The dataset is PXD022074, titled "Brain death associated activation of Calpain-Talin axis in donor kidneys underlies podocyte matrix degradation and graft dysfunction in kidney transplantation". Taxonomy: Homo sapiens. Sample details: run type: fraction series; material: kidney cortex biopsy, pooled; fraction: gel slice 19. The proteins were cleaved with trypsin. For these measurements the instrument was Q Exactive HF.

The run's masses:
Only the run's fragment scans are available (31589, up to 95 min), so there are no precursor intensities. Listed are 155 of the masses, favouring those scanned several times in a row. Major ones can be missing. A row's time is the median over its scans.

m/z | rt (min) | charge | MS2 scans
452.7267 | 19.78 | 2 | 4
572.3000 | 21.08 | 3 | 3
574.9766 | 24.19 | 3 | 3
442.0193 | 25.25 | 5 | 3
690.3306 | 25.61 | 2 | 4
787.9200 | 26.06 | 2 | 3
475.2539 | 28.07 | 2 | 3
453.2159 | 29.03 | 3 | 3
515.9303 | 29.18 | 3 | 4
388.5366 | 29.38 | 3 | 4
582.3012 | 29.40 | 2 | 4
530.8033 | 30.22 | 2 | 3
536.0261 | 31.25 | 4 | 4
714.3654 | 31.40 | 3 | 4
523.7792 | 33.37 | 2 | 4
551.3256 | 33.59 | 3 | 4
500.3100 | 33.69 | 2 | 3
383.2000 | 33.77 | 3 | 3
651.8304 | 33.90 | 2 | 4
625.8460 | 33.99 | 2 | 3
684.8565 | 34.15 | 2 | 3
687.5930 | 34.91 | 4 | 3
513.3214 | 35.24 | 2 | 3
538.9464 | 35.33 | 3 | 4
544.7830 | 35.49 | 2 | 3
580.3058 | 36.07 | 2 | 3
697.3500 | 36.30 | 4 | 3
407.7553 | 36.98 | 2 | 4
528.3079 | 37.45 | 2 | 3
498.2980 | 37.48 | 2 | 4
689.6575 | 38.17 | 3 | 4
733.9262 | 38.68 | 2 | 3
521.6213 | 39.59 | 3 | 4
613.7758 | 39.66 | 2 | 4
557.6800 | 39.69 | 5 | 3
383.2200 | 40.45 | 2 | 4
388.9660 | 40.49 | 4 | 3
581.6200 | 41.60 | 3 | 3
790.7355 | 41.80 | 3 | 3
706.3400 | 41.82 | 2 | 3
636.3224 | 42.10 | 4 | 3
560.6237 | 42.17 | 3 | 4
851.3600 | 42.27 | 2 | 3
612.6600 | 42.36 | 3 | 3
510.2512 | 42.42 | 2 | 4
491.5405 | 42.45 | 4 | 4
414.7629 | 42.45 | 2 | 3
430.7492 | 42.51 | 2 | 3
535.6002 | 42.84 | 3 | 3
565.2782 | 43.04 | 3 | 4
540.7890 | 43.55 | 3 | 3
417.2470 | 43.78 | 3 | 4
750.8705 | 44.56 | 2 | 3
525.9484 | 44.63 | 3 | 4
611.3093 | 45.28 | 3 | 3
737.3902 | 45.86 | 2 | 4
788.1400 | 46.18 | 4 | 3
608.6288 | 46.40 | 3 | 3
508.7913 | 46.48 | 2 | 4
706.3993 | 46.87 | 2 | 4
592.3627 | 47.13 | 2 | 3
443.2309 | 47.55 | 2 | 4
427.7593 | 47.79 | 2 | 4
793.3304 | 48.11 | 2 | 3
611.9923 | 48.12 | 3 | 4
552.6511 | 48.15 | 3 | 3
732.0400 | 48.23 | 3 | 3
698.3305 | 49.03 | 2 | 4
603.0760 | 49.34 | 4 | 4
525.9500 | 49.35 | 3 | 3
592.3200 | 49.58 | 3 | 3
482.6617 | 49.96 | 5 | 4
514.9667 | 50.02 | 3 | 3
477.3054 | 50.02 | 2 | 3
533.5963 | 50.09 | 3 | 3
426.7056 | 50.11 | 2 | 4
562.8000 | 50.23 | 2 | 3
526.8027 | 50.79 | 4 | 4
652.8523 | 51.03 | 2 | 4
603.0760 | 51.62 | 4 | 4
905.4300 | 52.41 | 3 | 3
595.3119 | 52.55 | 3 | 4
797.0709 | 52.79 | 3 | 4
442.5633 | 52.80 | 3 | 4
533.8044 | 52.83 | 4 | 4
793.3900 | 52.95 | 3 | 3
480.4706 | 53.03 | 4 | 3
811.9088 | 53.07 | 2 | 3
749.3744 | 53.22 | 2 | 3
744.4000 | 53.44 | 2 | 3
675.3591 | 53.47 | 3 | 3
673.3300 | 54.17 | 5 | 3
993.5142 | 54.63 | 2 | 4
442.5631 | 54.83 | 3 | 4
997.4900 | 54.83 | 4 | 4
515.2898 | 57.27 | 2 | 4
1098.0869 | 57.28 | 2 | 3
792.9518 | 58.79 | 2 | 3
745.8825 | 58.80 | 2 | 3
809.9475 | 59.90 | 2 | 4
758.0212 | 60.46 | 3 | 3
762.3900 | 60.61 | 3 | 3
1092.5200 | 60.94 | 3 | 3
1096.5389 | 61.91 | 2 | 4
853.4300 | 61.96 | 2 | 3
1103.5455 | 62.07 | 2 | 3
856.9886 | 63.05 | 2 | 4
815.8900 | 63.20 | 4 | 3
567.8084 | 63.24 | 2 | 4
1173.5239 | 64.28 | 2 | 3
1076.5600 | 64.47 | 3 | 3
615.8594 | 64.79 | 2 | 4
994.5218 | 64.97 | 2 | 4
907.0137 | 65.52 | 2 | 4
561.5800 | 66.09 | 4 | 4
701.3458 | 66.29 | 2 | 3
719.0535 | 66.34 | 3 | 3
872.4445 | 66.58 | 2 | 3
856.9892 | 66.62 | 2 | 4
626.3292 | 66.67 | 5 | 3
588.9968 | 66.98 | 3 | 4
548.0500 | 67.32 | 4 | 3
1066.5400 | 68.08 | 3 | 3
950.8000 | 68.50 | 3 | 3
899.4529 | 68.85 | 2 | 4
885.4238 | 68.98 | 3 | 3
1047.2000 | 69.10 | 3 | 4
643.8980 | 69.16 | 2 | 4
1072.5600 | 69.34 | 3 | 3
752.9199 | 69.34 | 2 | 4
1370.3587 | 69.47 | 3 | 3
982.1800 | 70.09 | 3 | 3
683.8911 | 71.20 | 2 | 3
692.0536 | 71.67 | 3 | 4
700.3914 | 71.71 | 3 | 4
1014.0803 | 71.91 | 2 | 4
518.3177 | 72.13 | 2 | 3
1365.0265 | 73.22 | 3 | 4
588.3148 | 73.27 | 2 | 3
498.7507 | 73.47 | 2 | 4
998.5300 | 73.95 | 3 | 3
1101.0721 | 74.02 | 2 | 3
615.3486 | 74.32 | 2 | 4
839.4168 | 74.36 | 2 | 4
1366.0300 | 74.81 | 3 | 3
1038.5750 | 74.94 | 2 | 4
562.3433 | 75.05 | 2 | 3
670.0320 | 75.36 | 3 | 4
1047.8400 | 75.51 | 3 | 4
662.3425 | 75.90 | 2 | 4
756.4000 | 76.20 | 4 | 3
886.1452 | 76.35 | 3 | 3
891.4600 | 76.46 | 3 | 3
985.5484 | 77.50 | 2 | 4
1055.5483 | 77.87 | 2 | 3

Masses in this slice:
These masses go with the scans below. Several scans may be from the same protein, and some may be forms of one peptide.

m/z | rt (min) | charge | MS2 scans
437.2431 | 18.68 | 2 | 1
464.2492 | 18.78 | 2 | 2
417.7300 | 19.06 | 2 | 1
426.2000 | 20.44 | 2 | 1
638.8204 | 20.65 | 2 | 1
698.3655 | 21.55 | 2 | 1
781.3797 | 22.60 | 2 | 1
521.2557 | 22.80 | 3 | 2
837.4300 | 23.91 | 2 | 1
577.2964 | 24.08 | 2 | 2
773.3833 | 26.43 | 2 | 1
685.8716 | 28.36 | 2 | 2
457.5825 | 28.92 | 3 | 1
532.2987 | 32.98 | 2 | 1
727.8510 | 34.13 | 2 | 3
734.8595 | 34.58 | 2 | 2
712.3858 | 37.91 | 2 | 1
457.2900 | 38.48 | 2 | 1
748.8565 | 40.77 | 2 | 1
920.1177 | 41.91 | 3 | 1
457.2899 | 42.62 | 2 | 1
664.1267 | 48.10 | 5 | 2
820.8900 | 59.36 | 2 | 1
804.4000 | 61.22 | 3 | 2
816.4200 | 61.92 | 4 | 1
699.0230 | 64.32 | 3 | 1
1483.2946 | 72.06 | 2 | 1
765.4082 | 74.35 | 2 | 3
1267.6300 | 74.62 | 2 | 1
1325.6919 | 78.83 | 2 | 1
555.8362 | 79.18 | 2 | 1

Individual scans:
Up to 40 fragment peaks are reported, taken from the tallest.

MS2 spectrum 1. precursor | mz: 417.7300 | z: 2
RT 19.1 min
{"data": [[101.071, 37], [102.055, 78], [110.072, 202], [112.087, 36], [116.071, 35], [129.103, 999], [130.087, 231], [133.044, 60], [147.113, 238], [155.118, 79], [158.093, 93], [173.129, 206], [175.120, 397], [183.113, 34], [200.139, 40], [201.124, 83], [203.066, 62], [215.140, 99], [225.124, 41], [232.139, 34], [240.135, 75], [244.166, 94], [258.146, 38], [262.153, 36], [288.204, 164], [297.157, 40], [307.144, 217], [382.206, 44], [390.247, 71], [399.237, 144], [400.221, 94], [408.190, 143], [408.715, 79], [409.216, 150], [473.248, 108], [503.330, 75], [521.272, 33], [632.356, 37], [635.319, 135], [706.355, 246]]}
Ranking:
- KANLTC[+57.0215]K (0.99)
Source protein: Vesicle transport protein SEC20 (BNIP1, Q12981)
Fragment annotation: 129.103 y1-H2O, 706.355 y6, 147.113 y1, 130.087 y1-NH3, 307.144 y2, 409.216 p-NH3++, 408.190 y3, 635.319 y5, 400.221 int. ANLT, 133.044 immonium C(cam), 200.139 b2, 297.157 b3-NH3, 183.113 b2-NH3, 521.272 y4

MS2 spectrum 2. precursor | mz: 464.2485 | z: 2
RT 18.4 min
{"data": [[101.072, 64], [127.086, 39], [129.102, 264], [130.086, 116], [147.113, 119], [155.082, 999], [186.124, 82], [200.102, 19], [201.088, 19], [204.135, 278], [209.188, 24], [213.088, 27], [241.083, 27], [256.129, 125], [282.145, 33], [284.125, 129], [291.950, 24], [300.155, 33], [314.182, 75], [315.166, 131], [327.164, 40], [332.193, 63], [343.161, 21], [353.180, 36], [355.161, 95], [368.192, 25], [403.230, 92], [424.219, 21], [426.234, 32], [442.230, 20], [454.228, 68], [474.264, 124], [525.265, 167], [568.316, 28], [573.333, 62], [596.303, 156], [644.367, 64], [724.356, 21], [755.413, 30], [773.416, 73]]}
Ranking:
- [+27.9949]-ASPVAAQAGK (0.50)
- [+27.9949]-ASPVAAAQGK (0.35)
- [+27.9949]-ASPAVAQAGK (0.05)
The order of two neighbouring residues is in doubt.
Source protein: Succinate--CoA ligase [GDP-forming] subunit beta, mitochondrial (SUCLG2, Q96I99), if the peptide is right
Fragment annotation for the first candidate: 204.135 y2, 129.102 y1-H2O, 525.265 b6, 284.125 b3, 256.129 a3, 474.264 y5, 147.113 y1, 130.086 y1-NH3, 403.230 y4, 186.124 y2-H2O, 314.182 y7-NH3++, 454.228 b5, 644.367 y7, 101.072 immonium Q, 426.234 a5, 724.356 b8

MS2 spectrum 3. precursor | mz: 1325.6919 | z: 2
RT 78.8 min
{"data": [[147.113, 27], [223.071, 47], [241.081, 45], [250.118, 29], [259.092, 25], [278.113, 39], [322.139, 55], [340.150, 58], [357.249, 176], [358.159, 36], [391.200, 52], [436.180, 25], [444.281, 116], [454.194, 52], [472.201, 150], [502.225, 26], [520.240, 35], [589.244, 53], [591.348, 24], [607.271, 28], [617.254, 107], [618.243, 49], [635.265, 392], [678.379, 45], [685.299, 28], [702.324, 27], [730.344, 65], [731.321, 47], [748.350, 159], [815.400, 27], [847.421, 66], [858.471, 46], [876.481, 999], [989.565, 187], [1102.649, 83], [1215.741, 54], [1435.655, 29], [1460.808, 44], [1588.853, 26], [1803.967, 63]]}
Ranking:
- [+42.0106]-ESVNYLVSQQNMLLIPTSFSPLK (0.85)
Source protein: Protein NipSnap homolog 3A (NIPSNAP3A, Q9UFN0)
Fragment annotation: 876.481 y8, 635.265 b5, 989.565 y9, 357.249 y3, 748.350 b6, 472.201 b4, 444.281 y4, 617.254 b5-H2O, 1102.649 y10, 847.421 b7, 730.344 b6-H2O, 1803.967 y16, 340.150 b3-H2O, 322.139 int. SFS, 1215.741 y11, 391.200 int. NYL, 454.194 b4-H2O, 618.243 b5-NH3, 731.321 b6-NH3, 858.471 y8-H2O, 678.379 y6, 241.081 b2-H2O, 1460.808 y13, 278.113 int. NY, 358.159 b3, 520.240 int. PTSFS, 1435.655 b12, 250.118 int. NY-CO, 607.271 a5, 147.113 y1, 259.092 b2, 591.348 y5

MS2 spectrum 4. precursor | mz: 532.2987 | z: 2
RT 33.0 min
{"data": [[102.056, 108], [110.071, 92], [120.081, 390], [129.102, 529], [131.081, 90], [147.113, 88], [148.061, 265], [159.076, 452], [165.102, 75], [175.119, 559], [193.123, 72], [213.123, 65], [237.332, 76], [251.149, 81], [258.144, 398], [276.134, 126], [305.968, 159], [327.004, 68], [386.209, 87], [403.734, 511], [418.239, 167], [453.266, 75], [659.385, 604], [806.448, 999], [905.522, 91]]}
Ranking:
- TGVFQLKDR (0.99)
Source protein: Leucine-rich repeat-containing protein 57 (LRRC57, Q8N9N7)
Fragment annotation: 806.448 y6, 659.385 y5, 175.119 y1, 403.734 y6++, 159.076 b2, 258.144 b3, 120.081 immonium F, 418.239 y3, 276.134 int. FQ, 905.522 y7, 131.081 a2, 453.266 y7++

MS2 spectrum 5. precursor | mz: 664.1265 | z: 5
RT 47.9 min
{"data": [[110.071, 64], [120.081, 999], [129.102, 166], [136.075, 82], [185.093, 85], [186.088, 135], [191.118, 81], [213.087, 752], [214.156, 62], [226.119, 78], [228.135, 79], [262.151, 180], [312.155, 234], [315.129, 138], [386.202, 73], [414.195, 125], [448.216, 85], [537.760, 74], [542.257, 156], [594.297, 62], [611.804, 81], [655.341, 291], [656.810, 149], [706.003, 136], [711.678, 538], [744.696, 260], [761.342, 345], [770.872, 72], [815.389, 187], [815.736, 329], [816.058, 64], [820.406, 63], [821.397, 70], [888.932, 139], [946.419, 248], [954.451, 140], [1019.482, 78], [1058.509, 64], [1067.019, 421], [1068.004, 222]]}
Ranking:
- GGAEVQIFAPDVPQMHVIDHTKGQPSEGESR (0.99)
Source protein: Glutamine amidotransferase-like class 1 domain-containing protein 3, mitochondrial (GATD3, P0DPI2)
Fragment annotation: 120.081 immonium F, 213.087 int. PD, 711.678 y19+++, 1067.019 y19++, 761.342 y7, 655.341 b7, 744.696 y20+++, 946.419 y9, 312.155 int. PDV, 815.389 y22+++, 262.151 y2, 542.257 b6, 656.810 y12++, 954.451 y17++, 888.932 b17++, 315.129 b4, 186.088 b3, 414.195 b5, 185.093 int. PS, 448.216 y4, 228.135 int. VQ, 226.119 int. PQ, 537.760 y10++, 386.202 a5, 770.872 y14++, 110.071 immonium H, 1058.509 y19-NH3++, 820.406 y15++

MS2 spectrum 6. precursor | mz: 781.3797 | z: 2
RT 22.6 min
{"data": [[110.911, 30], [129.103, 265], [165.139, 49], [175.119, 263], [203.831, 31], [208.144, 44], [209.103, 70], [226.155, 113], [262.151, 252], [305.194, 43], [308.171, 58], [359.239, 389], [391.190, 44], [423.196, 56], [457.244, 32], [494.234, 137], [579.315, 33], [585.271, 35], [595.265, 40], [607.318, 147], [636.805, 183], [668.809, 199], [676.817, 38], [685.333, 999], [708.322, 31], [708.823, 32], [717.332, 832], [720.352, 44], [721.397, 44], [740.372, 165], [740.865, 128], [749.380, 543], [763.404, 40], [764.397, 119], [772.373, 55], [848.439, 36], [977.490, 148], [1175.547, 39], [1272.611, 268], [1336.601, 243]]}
Ranking:
- KPPM[+15.9949]DEKSLEESR (0.99)
Source protein: Glutathione S-transferase A2 (GSTA2, P09210)
Fragment annotation: 685.333 y12-CH4SO++, 717.332 y12++, 749.380 p-CH4SO++, 1272.611 y11-CH4SO, 175.119 y1, 262.151 y2, 1336.601 y11, 668.809 y11++, 636.805 y11-CH4SO++, 977.490 y8, 226.155 b2, 772.373 p-H2O++, 720.352 y6, 208.144 b2-H2O, 391.190 y3, 305.194 b3-H2O, 1175.547 y10-CH4SO, 848.439 y7, 585.271 b5, 708.823 y12-NH3++, 708.322 y12-H2O++

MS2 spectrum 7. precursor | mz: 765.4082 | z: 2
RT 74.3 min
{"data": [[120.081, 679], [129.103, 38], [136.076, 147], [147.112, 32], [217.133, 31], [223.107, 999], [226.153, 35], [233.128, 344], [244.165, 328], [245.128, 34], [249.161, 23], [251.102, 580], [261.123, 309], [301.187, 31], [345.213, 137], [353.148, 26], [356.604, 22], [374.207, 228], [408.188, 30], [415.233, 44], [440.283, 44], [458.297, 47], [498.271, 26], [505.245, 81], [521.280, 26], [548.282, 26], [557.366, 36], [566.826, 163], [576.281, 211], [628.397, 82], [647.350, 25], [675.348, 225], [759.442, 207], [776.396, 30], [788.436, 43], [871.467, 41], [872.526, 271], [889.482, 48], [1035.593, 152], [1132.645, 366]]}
Ranking:
- SYFPYLMAVLTPK (0.99)
Source protein: Thiol S-methyltransferase TMT1B (TMT1B, Q6UX53)
Fragment annotation: 223.107 a2, 120.081 immonium F, 251.102 b2, 1132.645 y10, 233.128 int. PY-CO, 244.165 y2, 261.123 int. PY, 872.526 y8, 374.207 int. PYL, 675.348 int. PYLMAV, 576.281 int. PYLMA, 759.442 y7, 566.826 y10++, 1035.593 y9, 136.076 immonium Y, 345.213 y3, 628.397 y6, 505.245 int. PYLM, 458.297 y4, 440.283 y4-H2O, 129.103 y1-H2O, 557.366 y5, 226.153 y2-H2O, 245.128 int. FP, 147.112 y1, 217.133 int. FP-CO, 408.188 int. YFP

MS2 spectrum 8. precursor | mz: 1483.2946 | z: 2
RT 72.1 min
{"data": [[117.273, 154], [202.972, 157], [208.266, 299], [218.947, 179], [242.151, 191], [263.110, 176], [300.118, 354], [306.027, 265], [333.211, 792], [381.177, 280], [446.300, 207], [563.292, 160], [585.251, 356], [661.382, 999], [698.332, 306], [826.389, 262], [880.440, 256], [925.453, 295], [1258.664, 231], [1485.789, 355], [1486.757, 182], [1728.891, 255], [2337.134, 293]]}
Ranking:
- SIPDSVGELQVIELNLNQNQISQISVK (0.60)
Source protein: Leucine-rich repeat-containing protein 57 (LRRC57, Q8N9N7), if the peptide is right
Fragment annotation: 661.382 y6, 333.211 y3, 585.251 int. PDSVGE, 1485.789 y13, 300.118 int. PDS, 880.440 b9-H2O, 1258.664 y11

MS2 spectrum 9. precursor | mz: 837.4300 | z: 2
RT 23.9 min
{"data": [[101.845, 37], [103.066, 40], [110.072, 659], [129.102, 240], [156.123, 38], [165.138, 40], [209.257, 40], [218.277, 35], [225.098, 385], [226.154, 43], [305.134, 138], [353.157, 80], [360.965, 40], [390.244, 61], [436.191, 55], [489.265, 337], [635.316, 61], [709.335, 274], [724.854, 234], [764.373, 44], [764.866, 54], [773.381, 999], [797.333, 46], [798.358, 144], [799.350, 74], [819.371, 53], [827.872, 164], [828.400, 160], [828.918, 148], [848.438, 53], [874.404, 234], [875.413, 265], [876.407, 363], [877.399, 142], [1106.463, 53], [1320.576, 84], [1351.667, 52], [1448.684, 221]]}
Relative to scan 6, the neutral mass is about 112.10 Da heavier. Recurring here: scan 6's b2. Moved by the same mass, divided by the ion's charge: scan 6's y11 to 1448.684 (y12 here), y11++ to 724.854 (y12++ here), y12++ to 773.381 (y13++ here).
Ranking:
- KPPMDEKSLEESRK (0.90)
Source protein: Glutathione S-transferase A2 (GSTA2, P09210)
Fragment annotation: 773.381 y13++, 129.102 y1-H2O, 724.854 y12++, 1448.684 y12, 828.918 p-NH3++, 390.244 y3, 764.866 y13-NH3++, 848.438 y7, 1351.667 y11, 764.373 b13++, 226.154 b2

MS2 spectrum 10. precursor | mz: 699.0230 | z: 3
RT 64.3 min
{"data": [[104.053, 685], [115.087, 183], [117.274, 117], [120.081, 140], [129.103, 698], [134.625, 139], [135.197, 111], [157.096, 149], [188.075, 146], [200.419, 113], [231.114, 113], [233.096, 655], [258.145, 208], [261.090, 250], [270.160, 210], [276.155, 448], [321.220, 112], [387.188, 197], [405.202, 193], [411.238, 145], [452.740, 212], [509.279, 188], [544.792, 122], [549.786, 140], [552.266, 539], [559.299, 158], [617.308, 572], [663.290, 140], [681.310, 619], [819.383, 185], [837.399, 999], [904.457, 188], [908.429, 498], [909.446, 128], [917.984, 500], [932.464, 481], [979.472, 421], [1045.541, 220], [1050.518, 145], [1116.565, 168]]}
Ranking:
- MESIRW[+15.9949]LLAAAGVEFEEK (0.95)
- M[+15.9949]ESIRWLLAAAGVEFEEK (0.05)
The doubt is over which residue is modified.
Source protein: Glutathione S-transferase A2 (GSTA2, P09210)
Fragment annotation for the first candidate: 837.399 y7, 129.103 y1-H2O, 104.053 immonium M, 233.096 a2, 681.310 y5, 617.308 b5, 552.266 y4, 917.984 y16++, 908.429 y8, 932.464 b7, 276.155 y2, 979.472 y9, 261.090 b2, 1045.541 b8, 258.145 y2-H2O, 387.188 y3-H2O, 405.202 y3, 819.383 b6, 559.299 int. SIRW[+15.9949], 157.096 int. GV, 1050.518 y10, 120.081 immonium F, 549.786 b9-H2O++, 663.290 y5-H2O

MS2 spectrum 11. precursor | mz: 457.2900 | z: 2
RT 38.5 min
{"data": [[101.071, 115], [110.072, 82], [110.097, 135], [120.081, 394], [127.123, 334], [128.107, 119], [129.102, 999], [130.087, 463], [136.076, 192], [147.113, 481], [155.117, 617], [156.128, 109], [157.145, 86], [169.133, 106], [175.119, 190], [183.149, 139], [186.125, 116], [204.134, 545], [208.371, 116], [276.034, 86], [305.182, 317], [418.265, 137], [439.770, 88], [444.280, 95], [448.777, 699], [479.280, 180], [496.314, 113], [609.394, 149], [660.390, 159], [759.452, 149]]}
Ranking:
- [+26.0157]-KVLELTGK (0.90)
Source protein: Glutamine amidotransferase-like class 1 domain-containing protein 3, mitochondrial (GATD3, P0DPI2)
Fragment annotation: 129.102 y1-H2O, 448.777 p-NH3++, 155.117 b1, 204.134 y2, 147.113 y1, 130.087 y1-NH3, 127.123 a1, 305.182 y3, 479.280 b4-NH3, 660.390 y6, 759.452 y7, 609.394 b5, 418.265 y4, 186.125 y2-H2O, 496.314 b4

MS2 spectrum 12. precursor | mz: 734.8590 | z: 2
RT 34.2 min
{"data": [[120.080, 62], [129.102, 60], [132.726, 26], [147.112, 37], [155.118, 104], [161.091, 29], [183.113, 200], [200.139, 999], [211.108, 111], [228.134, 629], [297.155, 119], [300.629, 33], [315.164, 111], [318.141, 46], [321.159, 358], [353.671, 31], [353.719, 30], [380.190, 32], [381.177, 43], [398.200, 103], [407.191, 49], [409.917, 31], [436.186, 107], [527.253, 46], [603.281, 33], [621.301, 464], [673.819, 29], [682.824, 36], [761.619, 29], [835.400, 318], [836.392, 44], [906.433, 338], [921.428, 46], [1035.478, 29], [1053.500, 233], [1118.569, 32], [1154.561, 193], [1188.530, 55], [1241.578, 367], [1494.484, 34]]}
Ranking:
- NLSTFAVDGKDC[+71.0371]K (0.90)
Source protein: Glutamine amidotransferase-like class 1 domain-containing protein 3, mitochondrial (GATD3, P0DPI2)
Fragment annotation: 200.139 a2, 228.134 b2, 621.301 y5, 1241.578 y11, 321.159 y2, 906.433 y8, 835.400 y7, 1053.500 y9, 297.155 b3-H2O, 211.108 b2-NH3, 315.164 b3, 436.186 y3, 398.200 b4-H2O, 120.080 immonium F, 129.102 y1-H2O, 407.191 int. STFA, 527.253 y9++, 147.112 y1

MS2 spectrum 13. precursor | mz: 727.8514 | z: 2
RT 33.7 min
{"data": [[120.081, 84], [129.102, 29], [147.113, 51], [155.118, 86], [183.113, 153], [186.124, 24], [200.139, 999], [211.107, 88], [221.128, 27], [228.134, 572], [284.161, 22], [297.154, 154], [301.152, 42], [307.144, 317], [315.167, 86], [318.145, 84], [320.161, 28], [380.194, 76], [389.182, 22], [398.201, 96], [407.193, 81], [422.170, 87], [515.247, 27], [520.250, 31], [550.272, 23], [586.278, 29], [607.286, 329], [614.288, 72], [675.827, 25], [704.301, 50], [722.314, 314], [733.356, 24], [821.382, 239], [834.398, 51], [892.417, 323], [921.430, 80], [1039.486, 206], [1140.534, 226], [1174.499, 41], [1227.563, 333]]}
Against scan 12, the neutral mass is about 14.02 Da lighter. Shared peaks include that scan's b2, b3 and y1. Moved by the same mass: scan 12's y2 to 307.144, y3 to 422.170, y5 to 607.286, y7 to 821.382, y8 to 892.417.
Ranking:
- NLSTFAVDGKDC[+57.0215]K (0.99)
Source protein: Glutamine amidotransferase-like class 1 domain-containing protein 3, mitochondrial (GATD3, P0DPI2)
Fragment annotation: 200.139 a2, 228.134 b2, 1227.563 y11, 607.286 y5, 892.417 y8, 307.144 y2, 722.314 y6, 821.382 y7, 1140.534 y10, 1039.486 y9, 297.154 b3-H2O, 398.201 b4-H2O, 211.107 b2-NH3, 422.170 y3, 315.167 b3, 120.081 immonium F, 407.193 int. STFA, 614.288 y11++, 147.113 y1, 704.301 y6-H2O, 301.152 int. DGK, 520.250 y9++, 129.102 y1-H2O, 320.161 int. TFA, 186.124 int. GK, 550.272 y4

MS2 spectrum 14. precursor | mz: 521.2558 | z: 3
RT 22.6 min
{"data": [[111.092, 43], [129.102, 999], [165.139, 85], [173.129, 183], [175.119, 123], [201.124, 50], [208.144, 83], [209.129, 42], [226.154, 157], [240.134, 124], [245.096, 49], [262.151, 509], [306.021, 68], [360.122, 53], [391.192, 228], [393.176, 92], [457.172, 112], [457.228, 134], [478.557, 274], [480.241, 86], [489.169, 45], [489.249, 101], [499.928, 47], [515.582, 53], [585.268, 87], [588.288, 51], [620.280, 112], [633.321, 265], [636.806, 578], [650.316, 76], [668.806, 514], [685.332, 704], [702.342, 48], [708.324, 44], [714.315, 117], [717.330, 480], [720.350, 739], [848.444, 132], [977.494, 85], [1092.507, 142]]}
The same neutral mass as scan 6, in a different charge state and at about the same time. Recurring here: that scan's y1, y2, y3, y6, y7, y8, y11++ and y12++.
Ranking:
- KPPM[+15.9949]DEKSLEESR (0.99)
Source protein: Glutathione S-transferase A2 (GSTA2, P09210)
Fragment annotation: 720.350 y6, 685.332 y12-CH4SO++, 636.806 y11-CH4SO++, 668.806 y11++, 262.151 y2, 717.330 y12++, 478.557 y12+++, 633.321 y5, 391.192 y3, 173.129 int. SL-CO, 226.154 b2, 1092.507 y9, 848.444 y7, 175.119 y1, 714.315 b6, 457.172 int. PPM[+15.9949]D, 620.280 y10++, 489.249 y8++, 585.268 b5, 480.241 y8-H2O++, 977.494 y8, 208.144 b2-H2O, 650.316 b6-CH4SO, 360.122 int. PM[+15.9949]D, 515.582 p-NH3+++, 201.124 int. SL, 245.096 int. PM[+15.9949], 702.342 y6-H2O, 708.324 y12-H2O++, 209.129 b2-NH3

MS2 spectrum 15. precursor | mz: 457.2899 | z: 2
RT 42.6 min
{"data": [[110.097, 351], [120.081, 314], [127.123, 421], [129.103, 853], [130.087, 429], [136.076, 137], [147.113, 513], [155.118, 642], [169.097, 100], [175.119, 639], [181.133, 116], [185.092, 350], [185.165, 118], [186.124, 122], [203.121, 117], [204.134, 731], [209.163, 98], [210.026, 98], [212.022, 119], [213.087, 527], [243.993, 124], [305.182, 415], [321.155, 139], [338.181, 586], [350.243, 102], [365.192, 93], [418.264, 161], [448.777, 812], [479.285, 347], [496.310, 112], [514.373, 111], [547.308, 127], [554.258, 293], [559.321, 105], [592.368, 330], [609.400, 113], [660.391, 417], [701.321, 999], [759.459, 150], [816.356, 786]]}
The same precursor as scan 11, but 4 min later. Recurring here: scan 11's b4, b5, y1, y2, y3, y4, y6 and y7.
Ranking:
- [+26.0157]-KVLELTGK (0.90)
Source protein: Glutamine amidotransferase-like class 1 domain-containing protein 3, mitochondrial (GATD3, P0DPI2)
Fragment annotation: 129.103 y1-H2O, 448.777 p-NH3++, 204.134 y2, 155.118 b1, 147.113 y1, 130.087 y1-NH3, 127.123 a1, 660.391 y6, 305.182 y3, 479.285 b4-NH3, 592.368 b5-NH3, 418.264 y4, 759.459 y7, 547.308 y5, 186.124 y2-H2O, 609.400 b5, 496.310 b4, 350.243 b3-NH3

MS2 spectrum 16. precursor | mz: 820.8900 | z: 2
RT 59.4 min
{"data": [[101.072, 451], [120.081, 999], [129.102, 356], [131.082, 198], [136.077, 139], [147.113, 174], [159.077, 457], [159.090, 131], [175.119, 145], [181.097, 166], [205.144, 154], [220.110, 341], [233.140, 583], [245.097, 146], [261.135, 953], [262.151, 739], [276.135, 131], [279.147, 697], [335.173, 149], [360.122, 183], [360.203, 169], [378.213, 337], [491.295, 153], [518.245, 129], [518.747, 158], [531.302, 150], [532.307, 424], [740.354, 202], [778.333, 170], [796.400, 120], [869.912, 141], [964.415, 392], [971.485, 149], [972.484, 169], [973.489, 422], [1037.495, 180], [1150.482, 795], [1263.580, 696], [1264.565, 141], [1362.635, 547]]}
Ranking:
- [+42.0106]-VHVLWWNESADSR (0.60)
Source protein: Protein NipSnap homolog 3A (NIPSNAP3A, Q9UFN0) (or a close relative), if the peptide is right
Fragment annotation: 261.135 b2-H2O, 1150.482 y9, 262.151 y2, 279.147 b2, 1263.580 y10, 1362.635 y11, 159.077 int. SA, 964.415 y8, 378.213 b3, 131.082 int. SA-CO, 778.333 y7, 360.203 b3-H2O, 491.295 b4, 175.119 y1, 159.090 immonium W

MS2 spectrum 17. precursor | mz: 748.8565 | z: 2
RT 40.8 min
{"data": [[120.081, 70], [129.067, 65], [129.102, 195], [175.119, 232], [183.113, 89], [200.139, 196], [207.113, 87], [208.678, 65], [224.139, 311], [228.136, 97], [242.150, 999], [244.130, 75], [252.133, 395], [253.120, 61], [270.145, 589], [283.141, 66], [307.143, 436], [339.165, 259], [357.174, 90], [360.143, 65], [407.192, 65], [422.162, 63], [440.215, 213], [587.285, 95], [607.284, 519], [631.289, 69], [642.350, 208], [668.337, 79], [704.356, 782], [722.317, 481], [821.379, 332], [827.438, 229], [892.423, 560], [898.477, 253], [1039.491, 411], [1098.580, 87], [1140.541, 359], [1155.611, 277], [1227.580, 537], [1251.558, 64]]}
Relative to scan 13, this peptide measures about 42.01 Da heavier. Shared peaks include that scan's y3, y5, y6, y7, y8, y9, y10 and y11. Shifted by that mass: that scan's b2 to 270.145, b3 to 357.174.
Ranking:
- [+42.0106]-NLSTFAVDGKDC[+57.0215]K (0.75)
Source protein: Glutamine amidotransferase-like class 1 domain-containing protein 3, mitochondrial (GATD3, P0DPI2), if the peptide is right
Fragment annotation: 242.150 a2, 270.145 b2, 892.423 y8, 1227.580 y11, 607.284 y5, 722.317 y6, 307.143 y2, 1039.491 y9, 252.133 b2-H2O, 1140.541 y10, 821.379 y7, 339.165 b3-H2O, 440.215 b4-H2O, 129.102 y1-H2O, 587.285 b5-H2O, 357.174 b3, 244.130 int. KD, 120.081 immonium F, 129.067 a1, 407.192 int. STFA, 422.162 y3, 253.120 b2-NH3

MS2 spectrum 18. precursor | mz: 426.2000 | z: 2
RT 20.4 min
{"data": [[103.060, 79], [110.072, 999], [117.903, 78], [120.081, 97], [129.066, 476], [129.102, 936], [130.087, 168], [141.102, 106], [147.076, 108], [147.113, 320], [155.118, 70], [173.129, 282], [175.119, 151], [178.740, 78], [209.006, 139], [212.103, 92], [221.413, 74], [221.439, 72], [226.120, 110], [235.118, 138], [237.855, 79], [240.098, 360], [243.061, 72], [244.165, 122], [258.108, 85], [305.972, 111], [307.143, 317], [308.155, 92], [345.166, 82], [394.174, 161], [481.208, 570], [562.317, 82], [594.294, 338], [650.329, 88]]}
Ranking:
- EQLSSC[+57.0215]K (0.99)
Source protein: Uncharacterized protein C11orf96 (C11orf96, Q7Z7L8)
Fragment annotation: 129.102 y1-H2O, 481.208 y4, 240.098 b2-H2O, 594.294 y5, 147.113 y1, 307.143 y2, 130.087 y1-NH3, 394.174 y3, 258.108 b2

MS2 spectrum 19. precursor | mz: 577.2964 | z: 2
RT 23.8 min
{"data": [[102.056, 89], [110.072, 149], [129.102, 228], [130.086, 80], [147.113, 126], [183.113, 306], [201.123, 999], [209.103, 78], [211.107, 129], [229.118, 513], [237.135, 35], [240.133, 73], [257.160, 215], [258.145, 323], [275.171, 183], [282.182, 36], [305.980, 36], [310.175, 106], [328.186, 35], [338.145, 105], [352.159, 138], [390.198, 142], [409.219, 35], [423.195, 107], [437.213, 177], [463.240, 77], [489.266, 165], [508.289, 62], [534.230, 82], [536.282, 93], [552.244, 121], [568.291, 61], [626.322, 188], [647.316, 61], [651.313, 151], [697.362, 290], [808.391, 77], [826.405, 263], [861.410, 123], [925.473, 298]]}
Ranking:
- EVVEAHVDQK (0.99)
Source protein: Glutamine amidotransferase-like class 1 domain-containing protein 3, mitochondrial (GATD3, P0DPI2)
Fragment annotation: 201.123 a2, 229.118 b2, 258.145 y2-NH3, 925.473 y8, 697.362 y6, 826.405 y7, 129.102 y1-H2O, 257.160 y2-H2O, 626.322 y5, 275.171 y2, 437.213 int. VEAH, 489.266 y4, 110.072 immonium H, 390.198 y3, 352.159 int. HVD, 211.107 b2-H2O, 147.113 y1, 861.410 b8-H2O, 423.195 int. AHVD, 310.175 b3-H2O, 338.145 int. EAH, 102.056 a1, 130.086 y1-NH3, 209.103 int. AH, 808.391 y7-H2O, 463.240 y8++, 568.291 p-H2O++, 647.316 b6-H2O, 237.135 int. HV, 328.186 b3

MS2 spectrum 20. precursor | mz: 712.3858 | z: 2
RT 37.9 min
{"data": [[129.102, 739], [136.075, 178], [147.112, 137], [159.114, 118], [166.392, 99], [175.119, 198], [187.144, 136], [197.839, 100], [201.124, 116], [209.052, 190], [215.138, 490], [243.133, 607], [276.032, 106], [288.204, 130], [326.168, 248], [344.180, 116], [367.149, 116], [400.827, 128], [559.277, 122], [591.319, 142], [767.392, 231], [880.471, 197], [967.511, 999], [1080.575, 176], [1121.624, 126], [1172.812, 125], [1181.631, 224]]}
Ranking:
- LETLSLNNNHLR (0.99)
Source protein: Leucine-rich repeat-containing protein 57 (LRRC57, Q8N9N7)
Fragment annotation: 967.511 y8, 243.133 b2, 215.138 a2, 326.168 b3-H2O, 767.392 y6, 1181.631 y10, 175.119 y1, 880.471 y7, 1080.575 y9, 591.319 y10++, 288.204 y2, 344.180 b3, 201.124 int. LS

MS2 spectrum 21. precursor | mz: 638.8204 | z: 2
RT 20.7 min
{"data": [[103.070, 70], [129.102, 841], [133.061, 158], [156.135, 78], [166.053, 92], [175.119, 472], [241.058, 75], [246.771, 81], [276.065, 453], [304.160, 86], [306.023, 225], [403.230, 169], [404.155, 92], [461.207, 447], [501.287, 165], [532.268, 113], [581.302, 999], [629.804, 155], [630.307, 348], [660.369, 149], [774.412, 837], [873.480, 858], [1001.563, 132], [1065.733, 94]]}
Ranking:
- DC[+57.0215]KVNKEVER (0.99)
Source protein: Glutamine amidotransferase-like class 1 domain-containing protein 3, mitochondrial (GATD3, P0DPI2)
Fragment annotation: 581.302 y9++, 873.480 y7, 774.412 y6, 175.119 y1, 276.065 b2, 630.307 p-NH3++, 403.230 y3, 501.287 y8++, 629.804 p-H2O++, 660.369 y5, 1001.563 y8, 532.268 y4, 404.155 b3, 304.160 y2

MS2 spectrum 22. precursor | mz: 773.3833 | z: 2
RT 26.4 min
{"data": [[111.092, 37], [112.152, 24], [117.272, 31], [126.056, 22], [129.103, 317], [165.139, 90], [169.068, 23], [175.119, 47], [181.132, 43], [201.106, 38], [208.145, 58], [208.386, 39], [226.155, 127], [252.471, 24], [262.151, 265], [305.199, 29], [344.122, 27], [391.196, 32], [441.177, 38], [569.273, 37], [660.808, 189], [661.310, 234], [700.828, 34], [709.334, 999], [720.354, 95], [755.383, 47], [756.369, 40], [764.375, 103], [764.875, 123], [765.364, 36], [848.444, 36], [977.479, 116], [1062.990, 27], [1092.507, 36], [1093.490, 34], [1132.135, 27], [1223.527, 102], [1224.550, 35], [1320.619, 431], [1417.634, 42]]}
Compared with scan 6, the neutral mass is about 15.99 Da lighter. Shared peaks include that scan's b2, y1, y2, y3, y6, y7 and y8. Shifted by that mass, divided by the ion's charge: scan 6's b5 to 569.273, y11 to 1320.619, y11++ to 660.808, y12++ to 709.334.
Ranking:
- KPPMDEKSLEESR (0.99)
Source protein: Glutathione S-transferase A2 (GSTA2, P09210)
Fragment annotation: 709.334 y12++, 1320.619 y11, 262.151 y2, 661.310 y11++ M+1, 660.808 y11++, 226.155 b2, 764.875 p-NH3++, 977.479 y8, 764.375 p-H2O++, 720.354 y6, 208.145 b2-H2O, 175.119 y1, 441.177 int. PPMD, 569.273 b5, 1092.507 y9, 848.444 y7, 700.828 y12-NH3++, 391.196 y3, 305.199 b3-H2O

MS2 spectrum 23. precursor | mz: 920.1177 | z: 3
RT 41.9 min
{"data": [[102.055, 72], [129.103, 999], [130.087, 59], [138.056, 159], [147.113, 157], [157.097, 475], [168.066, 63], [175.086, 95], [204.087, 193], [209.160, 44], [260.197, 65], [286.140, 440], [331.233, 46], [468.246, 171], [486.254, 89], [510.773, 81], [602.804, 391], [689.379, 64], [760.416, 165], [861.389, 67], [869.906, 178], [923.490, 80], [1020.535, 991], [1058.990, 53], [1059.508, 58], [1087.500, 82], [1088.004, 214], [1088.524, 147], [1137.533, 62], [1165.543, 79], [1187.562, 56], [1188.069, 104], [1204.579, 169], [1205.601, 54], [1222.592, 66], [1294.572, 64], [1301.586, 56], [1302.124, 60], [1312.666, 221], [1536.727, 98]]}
Ranking:
- GVEVTVGHEQEEGGKW[+15.9949]PYAGTAEAIK (0.90)
Source protein: Glutamine amidotransferase-like class 1 domain-containing protein 3, mitochondrial (GATD3, P0DPI2)
Fragment annotation: 129.103 a2, 1020.535 y10, 157.097 b2, 286.140 b3, 602.804 y11-H2O++, 869.906 b16++, 468.246 b5-H2O, 1204.579 y11-H2O, 760.416 y8, 147.113 y1, 1188.069 y22++ M+1, 1536.727 b15, 486.254 b5, 1087.500 y20++, 510.773 y10++, 923.490 y9, 1165.543 b11, 102.055 immonium E, 861.389 b16-NH3++, 1222.592 y11, 260.197 y2, 1294.572 b12, 689.379 y7, 130.087 y1-NH3, 1187.562 y22++, 1205.601 y11-NH3, 1058.990 y19++, 331.233 y3

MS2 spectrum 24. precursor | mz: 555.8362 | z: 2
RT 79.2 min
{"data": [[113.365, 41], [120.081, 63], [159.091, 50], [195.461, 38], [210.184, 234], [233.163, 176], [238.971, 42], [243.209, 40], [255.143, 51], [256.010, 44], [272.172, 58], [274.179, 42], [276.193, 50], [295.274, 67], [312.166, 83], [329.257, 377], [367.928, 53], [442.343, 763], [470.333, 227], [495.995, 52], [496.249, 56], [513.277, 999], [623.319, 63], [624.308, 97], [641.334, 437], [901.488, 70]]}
Ranking:
- LNREQLLPK (0.65)
Source protein: BRCA1-associated RING domain protein 1 (BARD1, Q99728), if the peptide is right
Fragment annotation: 513.277 b4, 641.334 b5, 470.333 y4, 624.308 b5-NH3, 312.166 b5-H2O++, 623.319 b5-H2O, 496.249 b4-NH3

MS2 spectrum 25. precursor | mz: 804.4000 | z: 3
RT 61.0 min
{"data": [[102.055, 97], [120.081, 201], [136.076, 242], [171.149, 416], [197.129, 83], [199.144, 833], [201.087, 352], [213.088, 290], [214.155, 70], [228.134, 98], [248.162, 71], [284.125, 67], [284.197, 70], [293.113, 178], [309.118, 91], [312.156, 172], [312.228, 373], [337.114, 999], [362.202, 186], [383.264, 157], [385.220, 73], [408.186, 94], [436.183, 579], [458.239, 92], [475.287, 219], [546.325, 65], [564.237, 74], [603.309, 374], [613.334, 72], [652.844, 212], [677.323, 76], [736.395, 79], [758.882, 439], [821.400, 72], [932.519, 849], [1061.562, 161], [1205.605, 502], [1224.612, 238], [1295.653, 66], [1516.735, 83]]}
Ranking:
- GGAEVQIFAPDVPQMHVIDHTK + a sodium ion in place of a proton (+21.982 Da) (site open) (0.40)
Source protein: Glutamine amidotransferase-like class 1 domain-containing protein 3, mitochondrial (GATD3, P0DPI2), if the peptide is right
Fragment annotation: 337.114 b4, 436.183 b5, 1205.605 y10, 758.882 y13++, 603.309 y10++, 652.844 y11++, 120.081 immonium F, 312.156 int. PDV, 408.186 a5, 309.118 a4, 1516.735 y13, 677.323 b7, 564.237 b6, 385.220 y3, 613.334 y5, 248.162 y2, 284.125 int. APD

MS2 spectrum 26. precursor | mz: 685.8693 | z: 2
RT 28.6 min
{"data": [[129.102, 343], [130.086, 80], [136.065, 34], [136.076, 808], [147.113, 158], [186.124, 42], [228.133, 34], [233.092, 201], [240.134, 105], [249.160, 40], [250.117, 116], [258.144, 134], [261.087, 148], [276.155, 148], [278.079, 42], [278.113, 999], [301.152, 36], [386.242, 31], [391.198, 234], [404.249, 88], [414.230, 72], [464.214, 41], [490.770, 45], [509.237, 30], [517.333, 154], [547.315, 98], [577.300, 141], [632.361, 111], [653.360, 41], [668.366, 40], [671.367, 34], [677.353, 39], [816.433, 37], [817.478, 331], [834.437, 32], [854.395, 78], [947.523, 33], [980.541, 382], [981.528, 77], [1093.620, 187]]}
Ranking:
- YNLYGKDIKEK (0.99)
Source protein: Glutathione S-transferase A2 (GSTA2, P09210)
Fragment annotation: 278.113 b2, 136.076 immonium Y, 980.541 y8, 129.102 y1-H2O, 817.478 y7, 391.198 b3, 1093.620 y9, 147.113 y1, 517.333 y4, 261.087 b2-NH3, 276.155 y2, 258.144 y2-H2O, 250.117 a2, 632.361 y5, 547.315 y9++, 404.249 y3, 130.086 y1-NH3, 854.395 b7, 490.770 y8++, 186.124 int. GK, 464.214 int. YGKD, 677.353 p-NH3++, 301.152 int. GKD, 228.133 int. NL, 386.242 y3-H2O

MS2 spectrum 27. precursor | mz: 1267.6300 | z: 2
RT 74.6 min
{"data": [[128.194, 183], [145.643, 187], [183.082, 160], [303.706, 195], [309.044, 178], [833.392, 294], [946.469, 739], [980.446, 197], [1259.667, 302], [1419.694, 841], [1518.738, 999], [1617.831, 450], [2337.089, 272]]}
Ranking:
- QLADGSMDVVVC[+57.0215]TLVLC[+57.0215]SVQSPR (0.60)
Source protein: Thiol S-methyltransferase TMT1B (TMT1B, Q6UX53), if the peptide is right
Fragment annotation: 1419.694 y12, 946.469 y8, 1617.831 y14, 1259.667 y11, 833.392 y7

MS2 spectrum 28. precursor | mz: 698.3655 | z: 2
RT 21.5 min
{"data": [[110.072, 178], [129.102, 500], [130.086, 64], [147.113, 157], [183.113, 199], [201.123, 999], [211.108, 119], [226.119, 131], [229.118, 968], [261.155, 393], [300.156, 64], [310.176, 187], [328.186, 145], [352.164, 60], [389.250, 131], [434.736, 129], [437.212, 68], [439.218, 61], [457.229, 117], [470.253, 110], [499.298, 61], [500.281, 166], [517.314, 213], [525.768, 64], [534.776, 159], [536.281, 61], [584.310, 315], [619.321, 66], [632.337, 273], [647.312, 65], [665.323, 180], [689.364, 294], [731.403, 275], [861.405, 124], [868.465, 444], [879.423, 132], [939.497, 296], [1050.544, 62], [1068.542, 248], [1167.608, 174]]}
Compared with scan 19, this peptide measures about 242.14 Da heavier. The peaks in common include that scan's b2, b3 and y1. Moved by the same mass: that scan's y2 to 517.314 (y4 here), y3 to 632.337 (y5 here), y4 to 731.403 (y6 here), y5 to 868.465 (y7 here), y6 to 939.497 (y8 here).
Ranking:
- EVVEAHVDQKNK (0.99)
Source protein: Glutamine amidotransferase-like class 1 domain-containing protein 3, mitochondrial (GATD3, P0DPI2)
Fragment annotation: 201.123 a2, 229.118 b2, 129.102 y1-H2O, 868.465 y7, 261.155 y2, 584.310 y10++, 939.497 y8, 689.364 p-H2O++, 731.403 y6, 632.337 y5, 1068.542 y9, 517.314 y4, 310.176 b3-H2O, 665.323 b6, 110.072 immonium H, 1167.608 y10, 500.281 y4-NH3, 534.776 y9++, 147.113 y1, 328.186 b3, 879.423 b8, 389.250 y3, 434.736 y7++, 861.405 b8-H2O, 211.108 b2-H2O, 457.229 b4, 470.253 y8++, 437.212 int. VEAH, 647.312 b6-H2O, 300.156 int. VEA, 130.086 y1-NH3, 525.768 y9-H2O++, 1050.544 y9-H2O, 439.218 b4-H2O, 499.298 y4-H2O, 352.164 int. HVD

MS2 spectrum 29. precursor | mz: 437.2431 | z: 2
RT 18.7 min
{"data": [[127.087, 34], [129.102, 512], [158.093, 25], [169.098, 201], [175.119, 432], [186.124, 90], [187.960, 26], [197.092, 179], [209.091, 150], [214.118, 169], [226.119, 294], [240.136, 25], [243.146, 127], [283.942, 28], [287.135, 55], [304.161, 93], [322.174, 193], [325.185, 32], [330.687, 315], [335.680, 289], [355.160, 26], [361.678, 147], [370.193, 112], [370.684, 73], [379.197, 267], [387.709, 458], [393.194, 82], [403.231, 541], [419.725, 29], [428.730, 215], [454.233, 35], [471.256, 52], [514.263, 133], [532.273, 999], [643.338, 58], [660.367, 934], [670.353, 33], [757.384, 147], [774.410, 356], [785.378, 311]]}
Against scan 21, this peptide measures about 403.15 Da lighter. The peaks in common include scan 21's y1, y2, y3, y4, y5 and y6.
Ranking:
- VNKEVER (0.99)
Source protein: Glutamine amidotransferase-like class 1 domain-containing protein 3, mitochondrial (GATD3, P0DPI2)
Fragment annotation: 532.273 y4, 660.367 y5, 403.231 y3, 387.709 y6++, 175.119 y1, 774.410 y6, 330.687 y5++, 379.197 y6-NH3++, 428.730 p-NH3++, 322.174 y5-NH3++, 197.092 b2-NH3, 214.118 b2, 757.384 y6-NH3, 514.263 y4-H2O, 243.146 int. NK, 304.161 y2, 186.124 a2, 643.338 y5-NH3, 287.135 y2-NH3, 471.256 b4, 454.233 b4-NH3, 325.185 b3-NH3, 158.093 y1-NH3

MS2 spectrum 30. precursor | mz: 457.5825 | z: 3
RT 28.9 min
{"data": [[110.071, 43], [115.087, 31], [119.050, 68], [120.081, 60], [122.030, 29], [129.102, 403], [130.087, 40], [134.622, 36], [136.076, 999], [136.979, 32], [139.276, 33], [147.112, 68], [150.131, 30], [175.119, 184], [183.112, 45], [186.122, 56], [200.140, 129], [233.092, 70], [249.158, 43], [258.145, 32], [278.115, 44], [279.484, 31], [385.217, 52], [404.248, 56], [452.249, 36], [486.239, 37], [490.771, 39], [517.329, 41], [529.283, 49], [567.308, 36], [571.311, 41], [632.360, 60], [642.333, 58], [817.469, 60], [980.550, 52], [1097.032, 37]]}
Same neutral mass as scan 26, at another charge and at about the same time. Recurring here: scan 26's b2, y1, y3, y4, y5, y7, y8 and y8++.
Ranking:
- YNLYGKDIKEK (0.99)
Source protein: Glutathione S-transferase A2 (GSTA2, P09210)
Fragment annotation: 136.076 immonium Y, 129.102 y1-H2O, 147.112 y1, 632.360 y5, 817.469 y7, 186.122 int. GK, 404.248 y3, 980.550 y8, 278.115 b2, 517.329 y4, 130.087 y1-NH3, 490.771 y8++, 258.145 y2-H2O

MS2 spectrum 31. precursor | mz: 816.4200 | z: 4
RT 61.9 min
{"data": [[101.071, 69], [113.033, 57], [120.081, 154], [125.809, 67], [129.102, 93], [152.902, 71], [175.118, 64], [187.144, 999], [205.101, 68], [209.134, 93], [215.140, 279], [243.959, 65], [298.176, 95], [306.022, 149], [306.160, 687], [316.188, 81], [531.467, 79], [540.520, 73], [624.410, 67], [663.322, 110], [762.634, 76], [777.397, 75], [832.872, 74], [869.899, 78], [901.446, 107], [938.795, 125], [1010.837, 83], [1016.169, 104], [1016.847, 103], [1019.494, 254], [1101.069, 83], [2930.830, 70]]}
Ranking: unassigned

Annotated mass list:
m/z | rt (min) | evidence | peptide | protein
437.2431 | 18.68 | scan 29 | VNKEVER | GATD3
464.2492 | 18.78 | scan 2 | [+27.9949]-ASPVAAQAGK (only a guess) | SUCLG2, if the peptide is right
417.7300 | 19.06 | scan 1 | KANLTC[+57.0215]K | BNIP1
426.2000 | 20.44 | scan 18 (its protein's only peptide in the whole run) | EQLSSC[+57.0215]K | C11orf96 (rests on one peptide)
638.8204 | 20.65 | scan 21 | DC[+57.0215]KVNKEVER | GATD3
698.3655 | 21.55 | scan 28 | EVVEAHVDQKNK | GATD3
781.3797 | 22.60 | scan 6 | KPPM[+15.9949]DEKSLEESR | GSTA2
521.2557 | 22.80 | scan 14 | KPPM[+15.9949]DEKSLEESR | GSTA2
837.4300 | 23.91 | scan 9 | KPPMDEKSLEESRK | GSTA2
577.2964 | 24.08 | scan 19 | EVVEAHVDQK | GATD3
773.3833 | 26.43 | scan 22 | KPPMDEKSLEESR | GSTA2
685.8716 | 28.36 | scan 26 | YNLYGKDIKEK | GSTA2
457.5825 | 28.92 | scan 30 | YNLYGKDIKEK | GSTA2
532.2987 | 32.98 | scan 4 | TGVFQLKDR | LRRC57
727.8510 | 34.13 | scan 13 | NLSTFAVDGKDC[+57.0215]K | GATD3
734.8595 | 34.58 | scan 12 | NLSTFAVDGKDC[+71.0371]K | GATD3
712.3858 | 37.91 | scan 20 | LETLSLNNNHLR | LRRC57
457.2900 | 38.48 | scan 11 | [+26.0157]-KVLELTGK | GATD3
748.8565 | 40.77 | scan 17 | [+42.0106]-NLSTFAVDGKDC[+57.0215]K (uncertain) | GATD3, if the peptide is right
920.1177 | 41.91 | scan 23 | GVEVTVGHEQEEGGKW[+15.9949]PYAGTAEAIK | GATD3
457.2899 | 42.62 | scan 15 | [+26.0157]-KVLELTGK | GATD3
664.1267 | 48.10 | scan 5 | GGAEVQIFAPDVPQMHVIDHTKGQPSEGESR | GATD3
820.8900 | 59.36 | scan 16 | [+42.0106]-VHVLWWNESADSR (uncertain) | NIPSNAP3A (or a close relative), if the peptide is right
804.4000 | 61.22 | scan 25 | GGAEVQIFAPDVPQMHVIDHTK and a sodium ion in place of a proton (+21.982 Da), position not fixed by the fragments (only a guess) | GATD3, if the peptide is right
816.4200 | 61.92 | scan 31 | unknown | -
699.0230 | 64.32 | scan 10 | MESIRW[+15.9949]LLAAAGVEFEEK (site uncertain) | GSTA2
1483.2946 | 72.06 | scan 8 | SIPDSVGELQVIELNLNQNQISQISVK (uncertain) | LRRC57, if the peptide is right
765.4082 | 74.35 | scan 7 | SYFPYLMAVLTPK | TMT1B
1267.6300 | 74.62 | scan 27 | QLADGSMDVVVC[+57.0215]TLVLC[+57.0215]SVQSPR (uncertain) | TMT1B, if the peptide is right
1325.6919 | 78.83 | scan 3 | [+42.0106]-ESVNYLVSQQNMLLIPTSFSPLK | NIPSNAP3A
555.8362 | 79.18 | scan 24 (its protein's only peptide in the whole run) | LNREQLLPK (uncertain) | BARD1, if the peptide is right (rests on one peptide)

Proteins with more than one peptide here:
- Scans 4 and 20: 2 peptides of Leucine-rich repeat-containing protein 57 (LRRC57, Q8N9N7). These scans cover residues 16-24 and 87-98 of its 239 residues. Scan 8 may belong here too.
- Scans 5, 11, 12, 13, 15, 19, 21, 23, 28 and 29: 8 peptides of Glutamine amidotransferase-like class 1 domain-containing protein 3, mitochondrial (GATD3, P0DPI2). These scans cover residues 73-103, 142-161, 189-214, 224-235 and 261-268 of its 268 residues. Scans 17 and 25 may belong here too.
- Scans 6, 9, 10, 14, 22, 26 and 30: 4 peptides of Glutathione S-transferase A2 (GSTA2, P09210). These scans cover residues 16-33, 79-89 and 205-218 of its 222 residues.